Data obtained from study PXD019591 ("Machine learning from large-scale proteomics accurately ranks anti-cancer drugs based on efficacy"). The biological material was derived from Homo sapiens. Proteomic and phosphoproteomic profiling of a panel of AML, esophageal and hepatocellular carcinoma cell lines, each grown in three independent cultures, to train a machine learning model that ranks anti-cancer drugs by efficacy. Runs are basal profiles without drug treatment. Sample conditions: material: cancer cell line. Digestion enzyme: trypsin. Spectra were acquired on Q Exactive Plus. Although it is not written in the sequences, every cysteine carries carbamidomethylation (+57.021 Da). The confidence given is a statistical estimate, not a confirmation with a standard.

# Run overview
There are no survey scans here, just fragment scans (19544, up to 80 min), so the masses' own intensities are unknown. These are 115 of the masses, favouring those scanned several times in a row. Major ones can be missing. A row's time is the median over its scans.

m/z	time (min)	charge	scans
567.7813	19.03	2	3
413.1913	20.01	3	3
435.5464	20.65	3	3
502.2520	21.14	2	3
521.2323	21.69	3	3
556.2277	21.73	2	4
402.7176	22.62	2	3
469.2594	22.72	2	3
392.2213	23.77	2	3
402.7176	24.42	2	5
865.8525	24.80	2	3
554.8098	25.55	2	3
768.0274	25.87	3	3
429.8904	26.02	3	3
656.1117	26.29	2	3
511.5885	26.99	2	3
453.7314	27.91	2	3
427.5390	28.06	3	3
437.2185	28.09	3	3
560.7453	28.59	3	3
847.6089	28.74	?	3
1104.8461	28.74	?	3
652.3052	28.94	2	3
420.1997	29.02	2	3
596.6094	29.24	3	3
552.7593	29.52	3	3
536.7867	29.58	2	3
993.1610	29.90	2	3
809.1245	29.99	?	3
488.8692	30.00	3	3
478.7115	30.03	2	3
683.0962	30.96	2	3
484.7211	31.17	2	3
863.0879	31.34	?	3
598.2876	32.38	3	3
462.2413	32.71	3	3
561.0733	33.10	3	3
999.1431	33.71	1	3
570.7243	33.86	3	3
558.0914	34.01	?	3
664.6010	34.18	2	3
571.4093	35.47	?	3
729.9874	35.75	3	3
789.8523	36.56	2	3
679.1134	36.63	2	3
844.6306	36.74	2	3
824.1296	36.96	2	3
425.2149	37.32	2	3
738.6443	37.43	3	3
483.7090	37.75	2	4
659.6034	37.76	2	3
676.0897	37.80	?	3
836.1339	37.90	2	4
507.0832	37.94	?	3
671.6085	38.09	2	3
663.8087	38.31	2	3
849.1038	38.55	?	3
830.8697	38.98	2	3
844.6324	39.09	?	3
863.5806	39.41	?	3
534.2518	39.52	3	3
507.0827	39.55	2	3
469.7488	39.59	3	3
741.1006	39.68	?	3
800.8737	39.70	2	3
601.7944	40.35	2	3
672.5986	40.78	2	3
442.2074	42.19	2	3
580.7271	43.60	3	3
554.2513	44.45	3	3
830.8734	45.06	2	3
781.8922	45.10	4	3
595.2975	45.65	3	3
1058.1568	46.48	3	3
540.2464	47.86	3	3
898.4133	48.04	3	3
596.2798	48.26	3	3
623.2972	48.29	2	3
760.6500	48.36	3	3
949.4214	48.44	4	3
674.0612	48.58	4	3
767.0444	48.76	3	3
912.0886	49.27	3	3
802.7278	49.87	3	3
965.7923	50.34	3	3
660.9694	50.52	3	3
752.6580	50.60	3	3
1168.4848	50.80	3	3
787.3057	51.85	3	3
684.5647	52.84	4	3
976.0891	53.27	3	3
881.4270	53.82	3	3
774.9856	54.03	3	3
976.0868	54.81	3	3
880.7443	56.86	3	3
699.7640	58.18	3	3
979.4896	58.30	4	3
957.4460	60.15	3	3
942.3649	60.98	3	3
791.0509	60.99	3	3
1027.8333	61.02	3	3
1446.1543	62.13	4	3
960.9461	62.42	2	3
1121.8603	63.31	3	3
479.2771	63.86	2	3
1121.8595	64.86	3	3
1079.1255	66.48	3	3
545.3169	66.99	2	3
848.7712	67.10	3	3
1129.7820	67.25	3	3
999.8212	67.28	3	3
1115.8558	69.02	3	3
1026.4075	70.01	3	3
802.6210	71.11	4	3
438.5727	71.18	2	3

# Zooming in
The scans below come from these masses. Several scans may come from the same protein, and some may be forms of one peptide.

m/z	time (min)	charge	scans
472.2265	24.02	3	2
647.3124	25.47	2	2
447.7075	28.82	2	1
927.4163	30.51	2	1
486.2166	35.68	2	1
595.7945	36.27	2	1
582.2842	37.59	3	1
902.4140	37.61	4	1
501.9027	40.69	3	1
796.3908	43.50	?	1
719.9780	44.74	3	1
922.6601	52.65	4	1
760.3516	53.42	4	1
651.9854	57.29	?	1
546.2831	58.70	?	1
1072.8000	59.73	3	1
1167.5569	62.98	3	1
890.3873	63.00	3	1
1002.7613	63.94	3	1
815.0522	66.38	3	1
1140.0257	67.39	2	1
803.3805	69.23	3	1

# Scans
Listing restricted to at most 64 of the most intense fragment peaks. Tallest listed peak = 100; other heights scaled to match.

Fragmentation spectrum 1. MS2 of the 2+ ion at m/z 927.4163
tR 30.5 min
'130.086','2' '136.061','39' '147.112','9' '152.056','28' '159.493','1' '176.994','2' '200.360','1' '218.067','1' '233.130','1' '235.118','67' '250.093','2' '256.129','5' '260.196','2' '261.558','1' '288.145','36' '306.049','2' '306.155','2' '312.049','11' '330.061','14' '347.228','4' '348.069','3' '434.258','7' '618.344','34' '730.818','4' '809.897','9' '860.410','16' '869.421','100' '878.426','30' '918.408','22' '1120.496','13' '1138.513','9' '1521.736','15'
Match: HPASLTSSGSSGS[Phospho]PSSSIK (0.40); else HPASLTSSGSS[Phospho]GSPSSSIK (0.10); else HPASLTSSGS[Phospho]SGSPSSSIK (0.10); else HPASLTSS[Phospho]GSSGSPSSSIK (0.10); else none of these (0.30)
From: Protein TANC1 (TANC1, Q9C0D5), if the peptide is right
Matched peaks for the first candidate:
147.112: y1+
260.196: y2+
347.228: y3+
434.258: y4+
618.344: y6+
235.118: b2+
306.155: b3+
130.086: y1-NH3+
1521.736: y17-H3PO4+
809.897: y18-H3PO4++
288.145: b3-H2O+
1138.513: b13-H3PO4+
878.426: prec-H3PO4++
918.408: prec-H2O++
256.129: PAS internal

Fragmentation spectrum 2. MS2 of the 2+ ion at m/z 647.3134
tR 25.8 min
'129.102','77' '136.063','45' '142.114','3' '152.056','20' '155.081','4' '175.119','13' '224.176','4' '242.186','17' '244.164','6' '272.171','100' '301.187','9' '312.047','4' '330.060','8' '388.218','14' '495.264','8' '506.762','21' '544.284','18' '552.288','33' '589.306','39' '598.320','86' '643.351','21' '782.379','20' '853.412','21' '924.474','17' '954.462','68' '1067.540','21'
Match: KLTATEGPGS[Phospho]PR (0.99)
From: RBBP8 N-terminal-like protein (RBBP8NL, Q8NC74)
Matched peaks:
175.119: y1+
272.171: y2+
242.186: b2+
495.264: y5-H3PO4+
552.288: y6-H3PO4+
782.379: y8-H3PO4+
853.412: y9-H3PO4+
954.462: y10-H3PO4+
1067.540: y11-H3PO4+
224.176: b2-H2O+
924.474: b10-H3PO4+
598.320: prec-H3PO4++
155.081: GP internal

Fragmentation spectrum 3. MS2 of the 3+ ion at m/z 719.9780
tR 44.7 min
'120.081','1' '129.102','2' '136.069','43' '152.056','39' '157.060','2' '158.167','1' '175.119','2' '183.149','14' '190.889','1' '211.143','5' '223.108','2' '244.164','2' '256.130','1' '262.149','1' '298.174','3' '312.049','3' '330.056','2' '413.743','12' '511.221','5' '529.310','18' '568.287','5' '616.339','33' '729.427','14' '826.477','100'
Match: no reliable match

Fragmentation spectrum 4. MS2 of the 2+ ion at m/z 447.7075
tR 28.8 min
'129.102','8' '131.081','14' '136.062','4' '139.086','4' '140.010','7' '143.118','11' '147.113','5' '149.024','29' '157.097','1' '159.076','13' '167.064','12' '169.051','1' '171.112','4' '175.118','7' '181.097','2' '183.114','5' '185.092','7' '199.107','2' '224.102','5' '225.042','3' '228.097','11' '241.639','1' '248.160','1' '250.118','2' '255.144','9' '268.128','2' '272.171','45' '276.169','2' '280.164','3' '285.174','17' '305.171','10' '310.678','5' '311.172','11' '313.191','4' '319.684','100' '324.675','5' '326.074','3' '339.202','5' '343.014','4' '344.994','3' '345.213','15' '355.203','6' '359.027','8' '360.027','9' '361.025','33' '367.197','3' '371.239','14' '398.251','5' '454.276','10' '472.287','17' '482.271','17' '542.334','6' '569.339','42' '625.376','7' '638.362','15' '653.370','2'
Match: SAS[Phospho]PTVPR (0.99)
From: Envoplakin (EVPL, Q92817)
Matched peaks:
175.118: y1+
272.171: y2+
371.239: y3+
472.287: y4+
569.339: y5+
285.174: y5++
159.076: b2+
326.074: b3+
255.144: y2-NH3+
454.276: y4-H2O+
276.169: y5-H2O++
638.362: y6-H3PO4+
319.684: y6-H3PO4++
355.203: y7-H3PO4++
228.097: b3-H3PO4+
131.081: a2+
171.112: PT-CO internal
181.097: PT-H2O internal
199.107: PT internal

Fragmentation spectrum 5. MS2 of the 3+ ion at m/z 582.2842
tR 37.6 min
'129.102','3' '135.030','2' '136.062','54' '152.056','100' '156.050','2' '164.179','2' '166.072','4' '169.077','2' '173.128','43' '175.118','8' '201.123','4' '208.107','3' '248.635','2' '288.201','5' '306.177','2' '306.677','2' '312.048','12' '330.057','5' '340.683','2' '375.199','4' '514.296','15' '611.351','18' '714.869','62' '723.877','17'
Match: SLGPRPTGGGSS[Phospho]PPEIR (0.70); else SLGPRPTGGGS[Phospho]SPPEIR (0.10); else none of these (0.20)
From: Non-receptor tyrosine-protein kinase TNK1 (TNK1, Q13470)
Matched peaks for the first candidate:
175.118: y1+
288.201: y2+
514.296: y4+
611.351: y5+
306.177: y5++
201.123: b2+
723.877: y15-H3PO4++
375.199: b8-NH3++
173.128: a2+

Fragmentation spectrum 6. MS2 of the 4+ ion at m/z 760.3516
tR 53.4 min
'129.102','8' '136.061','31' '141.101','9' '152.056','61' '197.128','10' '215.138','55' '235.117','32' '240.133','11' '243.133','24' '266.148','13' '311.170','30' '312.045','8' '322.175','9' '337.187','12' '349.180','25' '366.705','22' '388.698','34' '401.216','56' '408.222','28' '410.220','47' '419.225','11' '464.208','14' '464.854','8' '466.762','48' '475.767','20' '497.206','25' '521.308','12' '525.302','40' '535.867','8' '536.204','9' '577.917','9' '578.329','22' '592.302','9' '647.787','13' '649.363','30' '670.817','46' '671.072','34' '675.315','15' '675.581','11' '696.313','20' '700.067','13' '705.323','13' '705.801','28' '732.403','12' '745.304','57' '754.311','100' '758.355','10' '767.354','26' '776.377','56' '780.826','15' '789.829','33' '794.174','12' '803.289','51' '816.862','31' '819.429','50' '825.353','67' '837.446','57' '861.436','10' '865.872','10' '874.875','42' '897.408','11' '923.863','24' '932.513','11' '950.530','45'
Match: ELPPAAAIGATSLVAAPHS[Phospho]SSSS[Phospho]PSKDSSR (0.15); else ELPPAAAIGATSLVAAPHSS[Phospho]SSS[Phospho]PSKDSSR (0.15); else ELPPAAAIGATSLVAAPHSSS[Phospho]SS[Phospho]PSKDSSR (0.10); else ELPPAAAIGATSLVAAPHS[Phospho]S[Phospho]SSSPSKDSSR (0.10); else none of these (0.50)
From: GTPase-activating protein and VPS9 domain-containing protein 1 (GAPVD1, Q14C86), if the peptide is right
Matched peaks for the first candidate:
349.180: y3+
464.208: y4+
592.302: y5+
776.377: y7+
388.698: y7++
803.289: y14++
535.867: y14+++
923.863: y17++
243.133: b2+
897.408: b27+++
754.311: y14-H3PO4++
789.829: y15-H3PO4++
825.353: y16-H3PO4++
874.875: y17-H3PO4++
322.175: b3-H2O+
419.225: b4-H2O+
215.138: a2+
240.133: PAA internal
266.148: PPA internal
311.170: PAAA internal
337.187: PPAA internal
408.222: PPAAA internal
521.308: PPAAAI internal
536.204: y14+++ isotope

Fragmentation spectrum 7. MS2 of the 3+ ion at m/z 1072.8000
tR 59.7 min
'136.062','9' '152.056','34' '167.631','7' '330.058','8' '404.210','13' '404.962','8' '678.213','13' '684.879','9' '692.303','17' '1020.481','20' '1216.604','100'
Match: TETYVEANMGLNPSS[Phospho]PNDPVTNICQAADK (0.40); else TETYVEANMGLNPS[Phospho]SPNDPVTNICQAADK (0.10); else none of these (0.50)
From: Retinoic acid receptor RXR-alpha (RXRA, P19793), if the peptide is right
Matched peaks for the first candidate:
404.210: y4+
692.303: y6+
1020.481: y9+
1216.604: y11+
678.213: PSS[Phospho]PND internal

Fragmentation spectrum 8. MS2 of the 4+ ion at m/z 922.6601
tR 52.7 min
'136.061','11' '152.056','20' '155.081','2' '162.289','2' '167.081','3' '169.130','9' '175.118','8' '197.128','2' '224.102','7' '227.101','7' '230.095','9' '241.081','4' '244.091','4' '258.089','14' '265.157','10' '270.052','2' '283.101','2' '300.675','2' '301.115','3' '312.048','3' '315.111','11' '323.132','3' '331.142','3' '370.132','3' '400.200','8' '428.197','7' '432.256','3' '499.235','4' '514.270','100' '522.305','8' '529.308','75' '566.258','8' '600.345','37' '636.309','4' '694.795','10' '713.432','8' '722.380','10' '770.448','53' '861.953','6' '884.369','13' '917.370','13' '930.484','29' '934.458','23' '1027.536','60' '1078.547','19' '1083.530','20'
Match: ENSGPVENGVS[Phospho]DQEGEEQAREPELPCGLAPAVSR (0.65); else ENS[Phospho]GPVENGVSDQEGEEQAREPELPCGLAPAVSR (0.20)
From: Gem-associated protein 5 (GEMIN5, Q8TEQ6)
Matched peaks for the first candidate:
175.118: y1+
432.256: y4+
529.308: y5+
265.157: y5++
600.345: y6+
300.675: y6++
713.432: y7+
770.448: y8+
930.484: y9+
1027.536: y10+
514.270: y10++
861.953: y16++
1083.530: y20++
244.091: b2+
884.369: b9+
370.132: b4-H2O+
566.258: b6-H2O+
155.081: GP internal
197.128: PV internal
227.101: EP internal
230.095: PC-CO internal
258.089: PC internal
283.101: ENG-H2O internal
301.115: ENG internal
315.111: PCG internal
331.142: CGL internal
428.197: LPCG internal
499.235: PCGLA internal

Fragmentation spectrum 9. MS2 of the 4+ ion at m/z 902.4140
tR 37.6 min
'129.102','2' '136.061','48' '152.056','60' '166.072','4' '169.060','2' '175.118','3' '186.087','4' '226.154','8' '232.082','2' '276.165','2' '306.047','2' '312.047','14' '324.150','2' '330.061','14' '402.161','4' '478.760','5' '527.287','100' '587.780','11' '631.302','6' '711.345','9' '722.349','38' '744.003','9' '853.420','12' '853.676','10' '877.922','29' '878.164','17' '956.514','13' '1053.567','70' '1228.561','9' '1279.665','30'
Match: GQDTPKPAGQHGSLS[Phospho]PAAAHTAS[Phospho]PEPPTQSGPLTR (0.65); else GQDTPKPAGQHGSLS[Phospho]PAAAHT[Phospho]ASPEPPTQSGPLTR (0.10); else GQDTPKPAGQHGS[Phospho]LSPAAAHTAS[Phospho]PEPPTQSGPLTR (0.05); else none of these (0.20)
From: RBBP8 N-terminal-like protein (RBBP8NL, Q8NC74)
Matched peaks for the first candidate:
175.118: y1+
276.165: y2+
956.514: y9+
478.760: y9++
1053.567: y10+
527.287: y10++
1279.665: y12+
186.087: b2+
402.161: b4+
587.780: b12++
631.302: b13++
169.060: b2-NH3+
722.349: b15-H3PO4++
1228.561: b25-H3PO4++
877.922: prec-H3PO4++++
226.154: PK internal

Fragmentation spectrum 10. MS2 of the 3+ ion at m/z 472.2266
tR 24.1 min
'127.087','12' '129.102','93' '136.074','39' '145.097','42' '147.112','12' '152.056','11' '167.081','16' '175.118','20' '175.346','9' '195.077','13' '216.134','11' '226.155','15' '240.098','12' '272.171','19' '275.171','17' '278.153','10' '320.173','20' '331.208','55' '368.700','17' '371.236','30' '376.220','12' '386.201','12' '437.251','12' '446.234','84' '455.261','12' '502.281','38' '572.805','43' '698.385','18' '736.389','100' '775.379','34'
Match: ATNS[Phospho]PKPHMVPR (0.99)
From: Ankyrin repeat domain-containing protein 17 (ANKRD17, O75179)
Matched peaks:
175.118: y1+
272.171: y2+
371.236: y3+
502.281: y4+
320.173: y5++
736.389: y6+
368.700: y6++
572.805: y10-H3PO4++
145.097: a2+

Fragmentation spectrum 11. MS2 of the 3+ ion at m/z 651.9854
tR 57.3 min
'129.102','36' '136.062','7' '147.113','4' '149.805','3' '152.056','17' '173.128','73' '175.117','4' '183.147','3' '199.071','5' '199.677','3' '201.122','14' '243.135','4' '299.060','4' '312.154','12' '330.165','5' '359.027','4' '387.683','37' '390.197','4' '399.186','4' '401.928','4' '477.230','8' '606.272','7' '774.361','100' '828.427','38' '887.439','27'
Match: SLS[Phospho]ELESLKLPAESNEK (0.50); else SLSELES[Phospho]LKLPAESNEK (0.45)
From: Oxysterol-binding protein 1 (OSBP, P22059)
Matched peaks for the first candidate:
147.113: y1+
390.197: y3+
477.230: y4+
606.272: y5+
774.361: y7+
387.683: y7++
887.439: y8+
201.122: b2+
129.102: y1-H2O+
828.427: y15-H3PO4++
399.186: b4-H3PO4+
173.128: a2+
243.135: EL internal
312.154: LES-H2O internal
330.165: LES internal

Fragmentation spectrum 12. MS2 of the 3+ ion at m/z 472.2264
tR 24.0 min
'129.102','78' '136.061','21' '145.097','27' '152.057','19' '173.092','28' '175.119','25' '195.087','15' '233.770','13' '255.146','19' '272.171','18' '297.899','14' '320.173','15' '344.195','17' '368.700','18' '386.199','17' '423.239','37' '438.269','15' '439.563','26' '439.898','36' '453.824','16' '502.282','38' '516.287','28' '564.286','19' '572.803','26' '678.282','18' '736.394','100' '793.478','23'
The same precursor as scan 10 and at about the same time. The peaks in common include scan 10's y1+, y2+, y4+, y5++, y6+ and y6++.
Match: ATNS[Phospho]PKPHMVPR (0.99)
From: Ankyrin repeat domain-containing protein 17 (ANKRD17, O75179)
Matched peaks:
175.119: y1+
272.171: y2+
502.282: y4+
320.173: y5++
736.394: y6+
368.700: y6++
173.092: b2+
255.146: y2-NH3+
572.803: y10-H3PO4++
145.097: a2+
439.563: prec-H3PO4+++
439.898: prec-H3PO4+++ isotope

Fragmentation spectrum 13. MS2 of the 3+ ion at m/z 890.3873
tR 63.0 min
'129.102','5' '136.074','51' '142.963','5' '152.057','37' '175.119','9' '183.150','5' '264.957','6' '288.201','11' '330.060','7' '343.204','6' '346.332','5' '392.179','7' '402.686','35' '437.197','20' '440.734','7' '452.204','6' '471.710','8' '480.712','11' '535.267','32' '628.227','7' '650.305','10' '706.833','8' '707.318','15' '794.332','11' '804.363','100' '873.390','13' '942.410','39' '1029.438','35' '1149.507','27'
Match: SESGGLGVSM[Oxidation]VEYVLSSS[Phospho]PGDSCLR (0.85); else none of these (0.15)
From: Pumilio homolog 1 (PUM1, Q14671)
Matched peaks:
175.119: y1+
288.201: y2+
535.267: y4+
650.305: y5+
707.318: y6+
804.363: y7+
402.686: y7++
1149.507: b12+
873.390: y8-H3PO4+
437.197: y8-H3PO4++
480.712: y9-H3PO4++
392.179: VEY internal
136.074: immonium Y

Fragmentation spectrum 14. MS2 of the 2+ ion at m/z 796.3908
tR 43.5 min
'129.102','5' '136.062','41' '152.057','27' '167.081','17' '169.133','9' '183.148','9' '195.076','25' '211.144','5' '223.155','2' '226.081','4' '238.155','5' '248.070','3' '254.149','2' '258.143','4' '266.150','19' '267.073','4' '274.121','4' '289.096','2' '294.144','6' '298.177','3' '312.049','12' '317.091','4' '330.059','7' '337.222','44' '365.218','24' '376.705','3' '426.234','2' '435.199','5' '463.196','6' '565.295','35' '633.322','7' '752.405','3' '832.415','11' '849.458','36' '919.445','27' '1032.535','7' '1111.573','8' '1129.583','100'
Match: VS[Phospho]PVPLSGAAAGTEQK (0.90)
From: Zinc finger protein 462 (ZNF462, Q96JM2)
Matched peaks:
633.322: y6+
832.415: y9+
919.445: y10+
1032.535: y11+
1129.583: y12+
565.295: y12++
267.073: b2+
463.196: b4+
129.102: y1-H2O+
258.143: y2-NH3+
1111.573: y12-H2O+
266.150: b3-H3PO4+
365.218: b4-H3PO4+
435.199: a4+
183.148: PL-CO internal
211.144: PL internal
298.177: PLS internal
426.234: PLSGA internal

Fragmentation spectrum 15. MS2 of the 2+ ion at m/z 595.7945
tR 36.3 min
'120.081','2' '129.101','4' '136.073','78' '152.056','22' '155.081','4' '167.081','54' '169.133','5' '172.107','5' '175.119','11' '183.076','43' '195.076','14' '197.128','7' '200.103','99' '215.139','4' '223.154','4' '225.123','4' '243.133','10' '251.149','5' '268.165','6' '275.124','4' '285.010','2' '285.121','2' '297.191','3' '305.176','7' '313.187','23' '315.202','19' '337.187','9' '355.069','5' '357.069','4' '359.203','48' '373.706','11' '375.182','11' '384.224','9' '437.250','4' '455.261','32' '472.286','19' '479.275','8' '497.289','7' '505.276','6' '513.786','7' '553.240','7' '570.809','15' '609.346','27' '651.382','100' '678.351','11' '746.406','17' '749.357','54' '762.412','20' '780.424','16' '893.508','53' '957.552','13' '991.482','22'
Match: AQLEPVAS[Phospho]PAK (0.99)
From: Plectin (PLEC, Q15149)
Matched peaks:
315.202: y3+
553.240: y5+
749.357: y7+
375.182: y7++
991.482: y9+
200.103: b2+
313.187: b3+
129.101: y1-H2O+
297.191: y3-H2O+
384.224: y4-H3PO4+
455.261: y5-H3PO4+
651.382: y7-H3PO4+
780.424: y8-H3PO4+
893.508: y9-H3PO4+
183.076: b2-NH3+
172.107: a2+
169.133: PV-CO internal
197.128: PV internal
215.139: LE-CO internal
225.123: LE-H2O internal
243.133: LE internal
268.165: PVA internal

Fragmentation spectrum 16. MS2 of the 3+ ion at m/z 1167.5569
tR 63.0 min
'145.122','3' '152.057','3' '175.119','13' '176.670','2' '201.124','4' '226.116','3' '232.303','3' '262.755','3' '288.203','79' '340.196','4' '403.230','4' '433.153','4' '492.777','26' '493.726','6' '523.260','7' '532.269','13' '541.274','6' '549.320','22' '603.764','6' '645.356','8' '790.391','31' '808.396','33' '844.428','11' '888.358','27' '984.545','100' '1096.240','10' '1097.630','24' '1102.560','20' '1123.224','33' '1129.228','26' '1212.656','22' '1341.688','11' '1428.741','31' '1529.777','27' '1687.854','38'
Match: EVSSRPST[Phospho]PGLSVVS[Phospho]GISATSEDIPNKIEDLR (0.10); else EVSSRPST[Phospho]PGLS[Phospho]VVSGISATSEDIPNKIEDLR (0.10); else EVSSRPS[Phospho]T[Phospho]PGLSVVSGISATSEDIPNKIEDLR (0.05); else EVS[Phospho]SRPST[Phospho]PGLSVVSGISATSEDIPNKIEDLR (0.05); else none of these (0.70)
From: GTPase-activating protein and VPS9 domain-containing protein 1 (GAPVD1, Q14C86), if the peptide is right
Matched peaks for the first candidate:
175.119: y1+
288.203: y2+
403.230: y3+
532.269: y4+
645.356: y5+
984.545: y8+
492.777: y8++
1097.630: y9+
549.320: y9++
1212.656: y10+
1341.688: y11+
1428.741: y12+
1529.777: y13+
1687.854: y15+
844.428: y15++
541.274: b5-H2O+
201.124: a2+
340.196: PNK internal
433.153: TSED internal

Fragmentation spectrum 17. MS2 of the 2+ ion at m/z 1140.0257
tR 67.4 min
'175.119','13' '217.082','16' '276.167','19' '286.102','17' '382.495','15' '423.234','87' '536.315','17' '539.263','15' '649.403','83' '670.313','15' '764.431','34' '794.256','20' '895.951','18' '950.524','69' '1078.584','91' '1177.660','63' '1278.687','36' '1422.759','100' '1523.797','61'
Match: DTSSS[Phospho]PTTGSTVQSVDLIFTR (0.60); else DTS[Phospho]SSPTTGSTVQSVDLIFTR (0.20); else DTSS[Phospho]SPTTGSTVQSVDLIFTR (0.15)
From: RWD domain-containing protein 2B (RWDD2B, P57060)
Matched peaks for the first candidate:
175.119: y1+
276.167: y2+
423.234: y3+
536.315: y4+
649.403: y5+
764.431: y6+
950.524: y8+
1078.584: y9+
1177.660: y10+
1278.687: y11+
1422.759: y13+
1523.797: y14+
217.082: b2+
286.102: b3-H2O+

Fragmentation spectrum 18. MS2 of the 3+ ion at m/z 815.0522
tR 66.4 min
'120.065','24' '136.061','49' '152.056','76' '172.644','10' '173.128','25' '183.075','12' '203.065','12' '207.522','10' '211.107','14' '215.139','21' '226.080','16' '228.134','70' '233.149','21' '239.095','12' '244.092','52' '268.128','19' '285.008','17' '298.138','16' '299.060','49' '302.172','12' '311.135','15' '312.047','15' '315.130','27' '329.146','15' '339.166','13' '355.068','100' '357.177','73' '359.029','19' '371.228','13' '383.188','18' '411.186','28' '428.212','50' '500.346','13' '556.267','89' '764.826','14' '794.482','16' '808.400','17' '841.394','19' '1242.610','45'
Match: LNEAQPSTIATS[Phospho]MRDSLIDSLT (0.30); else LNEAQPSTIATSMRDS[Phospho]LIDSLT (0.25); else LNEAQPSTIAT[Phospho]SMRDSLIDSLT (0.20); else LNEAQPSTIATSMRDSLIDS[Phospho]LT (0.05); else none of these (0.20)
From: Eukaryotic translation initiation factor 6 (EIF6, P56537), if the peptide is right
Matched peaks for the first candidate:
120.065: y1+
233.149: y2+
228.134: b2+
357.177: b3+
428.212: b4+
556.267: b5+
841.394: b8+
215.139: y2-H2O+
302.172: y3-H2O+
211.107: b2-NH3+
339.166: b3-H2O+
411.186: b4-NH3+
311.135: EAQ-H2O internal
315.130: NEA internal
329.146: EAQ internal

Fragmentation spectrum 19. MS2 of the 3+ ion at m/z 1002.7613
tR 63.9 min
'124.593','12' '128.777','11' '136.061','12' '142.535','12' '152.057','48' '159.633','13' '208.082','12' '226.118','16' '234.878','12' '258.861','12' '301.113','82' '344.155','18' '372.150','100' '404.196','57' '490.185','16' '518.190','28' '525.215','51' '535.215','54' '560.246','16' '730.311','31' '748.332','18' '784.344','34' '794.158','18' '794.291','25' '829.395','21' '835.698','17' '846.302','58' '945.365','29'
Match: DANAYPQTVNEDICVEELVTSSS[Phospho]PCK (0.70); else DANAYPQTVNEDICVEELVTSS[Phospho]SPCK (0.15); else none of these (0.15)
From: Breast cancer type 2 susceptibility protein (BRCA2, P51587)
Matched peaks for the first candidate:
404.196: y3+
846.302: y7+
945.365: y8+
301.113: b3+
372.150: b4+
535.215: b5+
560.246: y5-H3PO4+
748.332: y7-H3PO4+
518.190: b5-NH3+
344.155: a4+
226.118: PQ internal

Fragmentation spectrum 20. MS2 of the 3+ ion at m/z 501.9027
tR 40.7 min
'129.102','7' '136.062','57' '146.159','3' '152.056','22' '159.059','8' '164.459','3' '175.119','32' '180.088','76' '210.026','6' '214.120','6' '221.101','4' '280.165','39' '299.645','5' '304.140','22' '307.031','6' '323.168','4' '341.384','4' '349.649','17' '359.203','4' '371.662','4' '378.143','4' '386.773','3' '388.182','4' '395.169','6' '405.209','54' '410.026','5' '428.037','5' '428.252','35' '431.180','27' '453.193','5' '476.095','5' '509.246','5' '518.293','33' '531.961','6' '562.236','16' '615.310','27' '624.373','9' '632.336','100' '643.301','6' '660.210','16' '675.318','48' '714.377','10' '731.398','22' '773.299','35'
Match: S[Phospho]PHNSGLVNLTER (0.90); else SPHNS[Phospho]GLVNLTER (0.05)
From: Zinc finger protein 462 (ZNF462, Q96JM2)
Matched peaks for the first candidate:
175.119: y1+
405.209: y3+
518.293: y4+
632.336: y5+
731.398: y6+
660.210: b6+
773.299: b7+
388.182: y3-NH3+
615.310: y5-NH3+
714.377: y6-NH3+
304.140: b3-H3PO4+
562.236: b6-H3PO4+
675.318: b7-H3PO4+
378.143: b7-H2O++
214.120: VN internal
428.252: VNLT internal

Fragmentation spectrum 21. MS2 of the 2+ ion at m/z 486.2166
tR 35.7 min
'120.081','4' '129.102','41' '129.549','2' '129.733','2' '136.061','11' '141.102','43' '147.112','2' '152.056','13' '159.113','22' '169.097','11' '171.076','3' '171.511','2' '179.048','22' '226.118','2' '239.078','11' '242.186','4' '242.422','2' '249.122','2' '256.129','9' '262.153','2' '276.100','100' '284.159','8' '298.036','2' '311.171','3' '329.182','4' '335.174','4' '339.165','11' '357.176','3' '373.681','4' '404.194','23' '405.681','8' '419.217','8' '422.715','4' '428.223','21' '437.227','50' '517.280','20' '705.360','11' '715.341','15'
Match: S[Phospho]VSTLKPC (0.99)
From: Protein MON2 homolog (MON2, Q7Z3U7)
Matched peaks:
179.048: y1+
276.100: y2+
404.194: y3+
517.280: y4+
705.360: y6+
169.097: b2-H3PO4+
256.129: b3-H3PO4+
357.176: b4-H3PO4+
239.078: a2+
437.227: prec-H3PO4++
242.186: LK internal

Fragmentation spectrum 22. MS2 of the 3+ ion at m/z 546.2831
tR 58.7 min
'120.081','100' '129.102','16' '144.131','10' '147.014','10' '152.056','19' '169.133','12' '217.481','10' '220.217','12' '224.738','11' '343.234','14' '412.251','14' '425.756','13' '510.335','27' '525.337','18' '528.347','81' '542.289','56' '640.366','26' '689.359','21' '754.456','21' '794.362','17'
Match: KLANDFPLDLS[Phospho]PVK (0.90)
From: Zinc finger protein 462 (ZNF462, Q96JM2)
Matched peaks:
343.234: y3+
542.289: b5+
689.359: b6+
129.102: y1-H2O+
412.251: y4-H3PO4+
525.337: y5-H3PO4+
640.366: y6-H3PO4+
425.756: y8-H3PO4++
120.081: immonium F

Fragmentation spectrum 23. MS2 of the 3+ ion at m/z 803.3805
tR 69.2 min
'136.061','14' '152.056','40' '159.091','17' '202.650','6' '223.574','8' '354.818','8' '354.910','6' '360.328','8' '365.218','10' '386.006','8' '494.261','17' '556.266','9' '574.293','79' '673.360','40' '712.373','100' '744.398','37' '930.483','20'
Match: AQS[Phospho]FDVASVPPVAEWAVPQSSR (0.35); else AQSFDVAS[Phospho]VPPVAEWAVPQSSR (0.25); else none of these (0.40)
From: Intersectin-1 (ITSN1, Q15811), if the peptide is right
Matched peaks for the first candidate:
574.293: y5+
673.360: y6+
744.398: y7+
930.483: y8+
712.373: y13++
365.218: PPVA internal
494.261: PPVAE internal
159.091: immonium W

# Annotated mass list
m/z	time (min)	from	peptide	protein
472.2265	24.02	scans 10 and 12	ATNS[Phospho]PKPHMVPR	ANKRD17
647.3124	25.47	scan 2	KLTATEGPGS[Phospho]PR	RBBP8NL
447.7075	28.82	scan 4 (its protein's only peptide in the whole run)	SAS[Phospho]PTVPR	EVPL (rests on one peptide)
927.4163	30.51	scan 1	HPASLTSSGSSGS[Phospho]PSSSIK (only a guess)	TANC1, if the peptide is right
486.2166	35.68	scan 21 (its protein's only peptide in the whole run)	S[Phospho]VSTLKPC	MON2 (rests on one peptide)
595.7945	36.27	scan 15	AQLEPVAS[Phospho]PAK	PLEC
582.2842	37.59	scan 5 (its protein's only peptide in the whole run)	SLGPRPTGGGSS[Phospho]PPEIR (site uncertain)	TNK1 (rests on one peptide)
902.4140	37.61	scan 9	GQDTPKPAGQHGSLS[Phospho]PAAAHTAS[Phospho]PEPPTQSGPLTR (site uncertain)	RBBP8NL
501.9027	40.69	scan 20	S[Phospho]PHNSGLVNLTER (site uncertain)	ZNF462
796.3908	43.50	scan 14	VS[Phospho]PVPLSGAAAGTEQK	ZNF462
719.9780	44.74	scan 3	no label	-
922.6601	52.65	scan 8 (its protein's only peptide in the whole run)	ENSGPVENGVS[Phospho]DQEGEEQAREPELPCGLAPAVSR (site uncertain)	GEMIN5 (rests on one peptide)
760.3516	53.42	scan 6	ELPPAAAIGATSLVAAPHS[Phospho]SSSS[Phospho]PSKDSSR (only a guess)	GAPVD1, if the peptide is right
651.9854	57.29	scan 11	SLS[Phospho]ELESLKLPAESNEK (site uncertain)	OSBP
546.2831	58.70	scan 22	KLANDFPLDLS[Phospho]PVK	ZNF462
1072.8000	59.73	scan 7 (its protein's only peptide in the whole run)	TETYVEANMGLNPSS[Phospho]PNDPVTNICQAADK (only a guess)	RXRA, if the peptide is right (rests on one peptide)
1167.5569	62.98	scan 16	EVSSRPST[Phospho]PGLSVVS[Phospho]GISATSEDIPNKIEDLR (only a guess)	GAPVD1, if the peptide is right
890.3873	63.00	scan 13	SESGGLGVSM[Oxidation]VEYVLSSS[Phospho]PGDSCLR	PUM1
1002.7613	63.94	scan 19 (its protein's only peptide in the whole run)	DANAYPQTVNEDICVEELVTSSS[Phospho]PCK (site uncertain)	BRCA2 (rests on one peptide)
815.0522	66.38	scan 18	LNEAQPSTIATS[Phospho]MRDSLIDSLT (only a guess)	EIF6, if the peptide is right
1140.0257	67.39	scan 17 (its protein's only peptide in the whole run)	DTSSS[Phospho]PTTGSTVQSVDLIFTR (site uncertain)	RWDD2B (rests on one peptide)
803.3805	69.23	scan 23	AQS[Phospho]FDVASVPPVAEWAVPQSSR (only a guess)	ITSN1, if the peptide is right

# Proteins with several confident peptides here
- Scans 2 and 9: 2 peptides of RBBP8 N-terminal-like protein (RBBP8NL, Q8NC74). These scans cover residues 452-486 and 636-647 of its 664 residues.
- Scans 14, 20 and 22: 3 peptides of Zinc finger protein 462 (ZNF462, Q96JM2). These scans cover residues 350-362, 678-691 and 2171-2186 of its 2506 residues.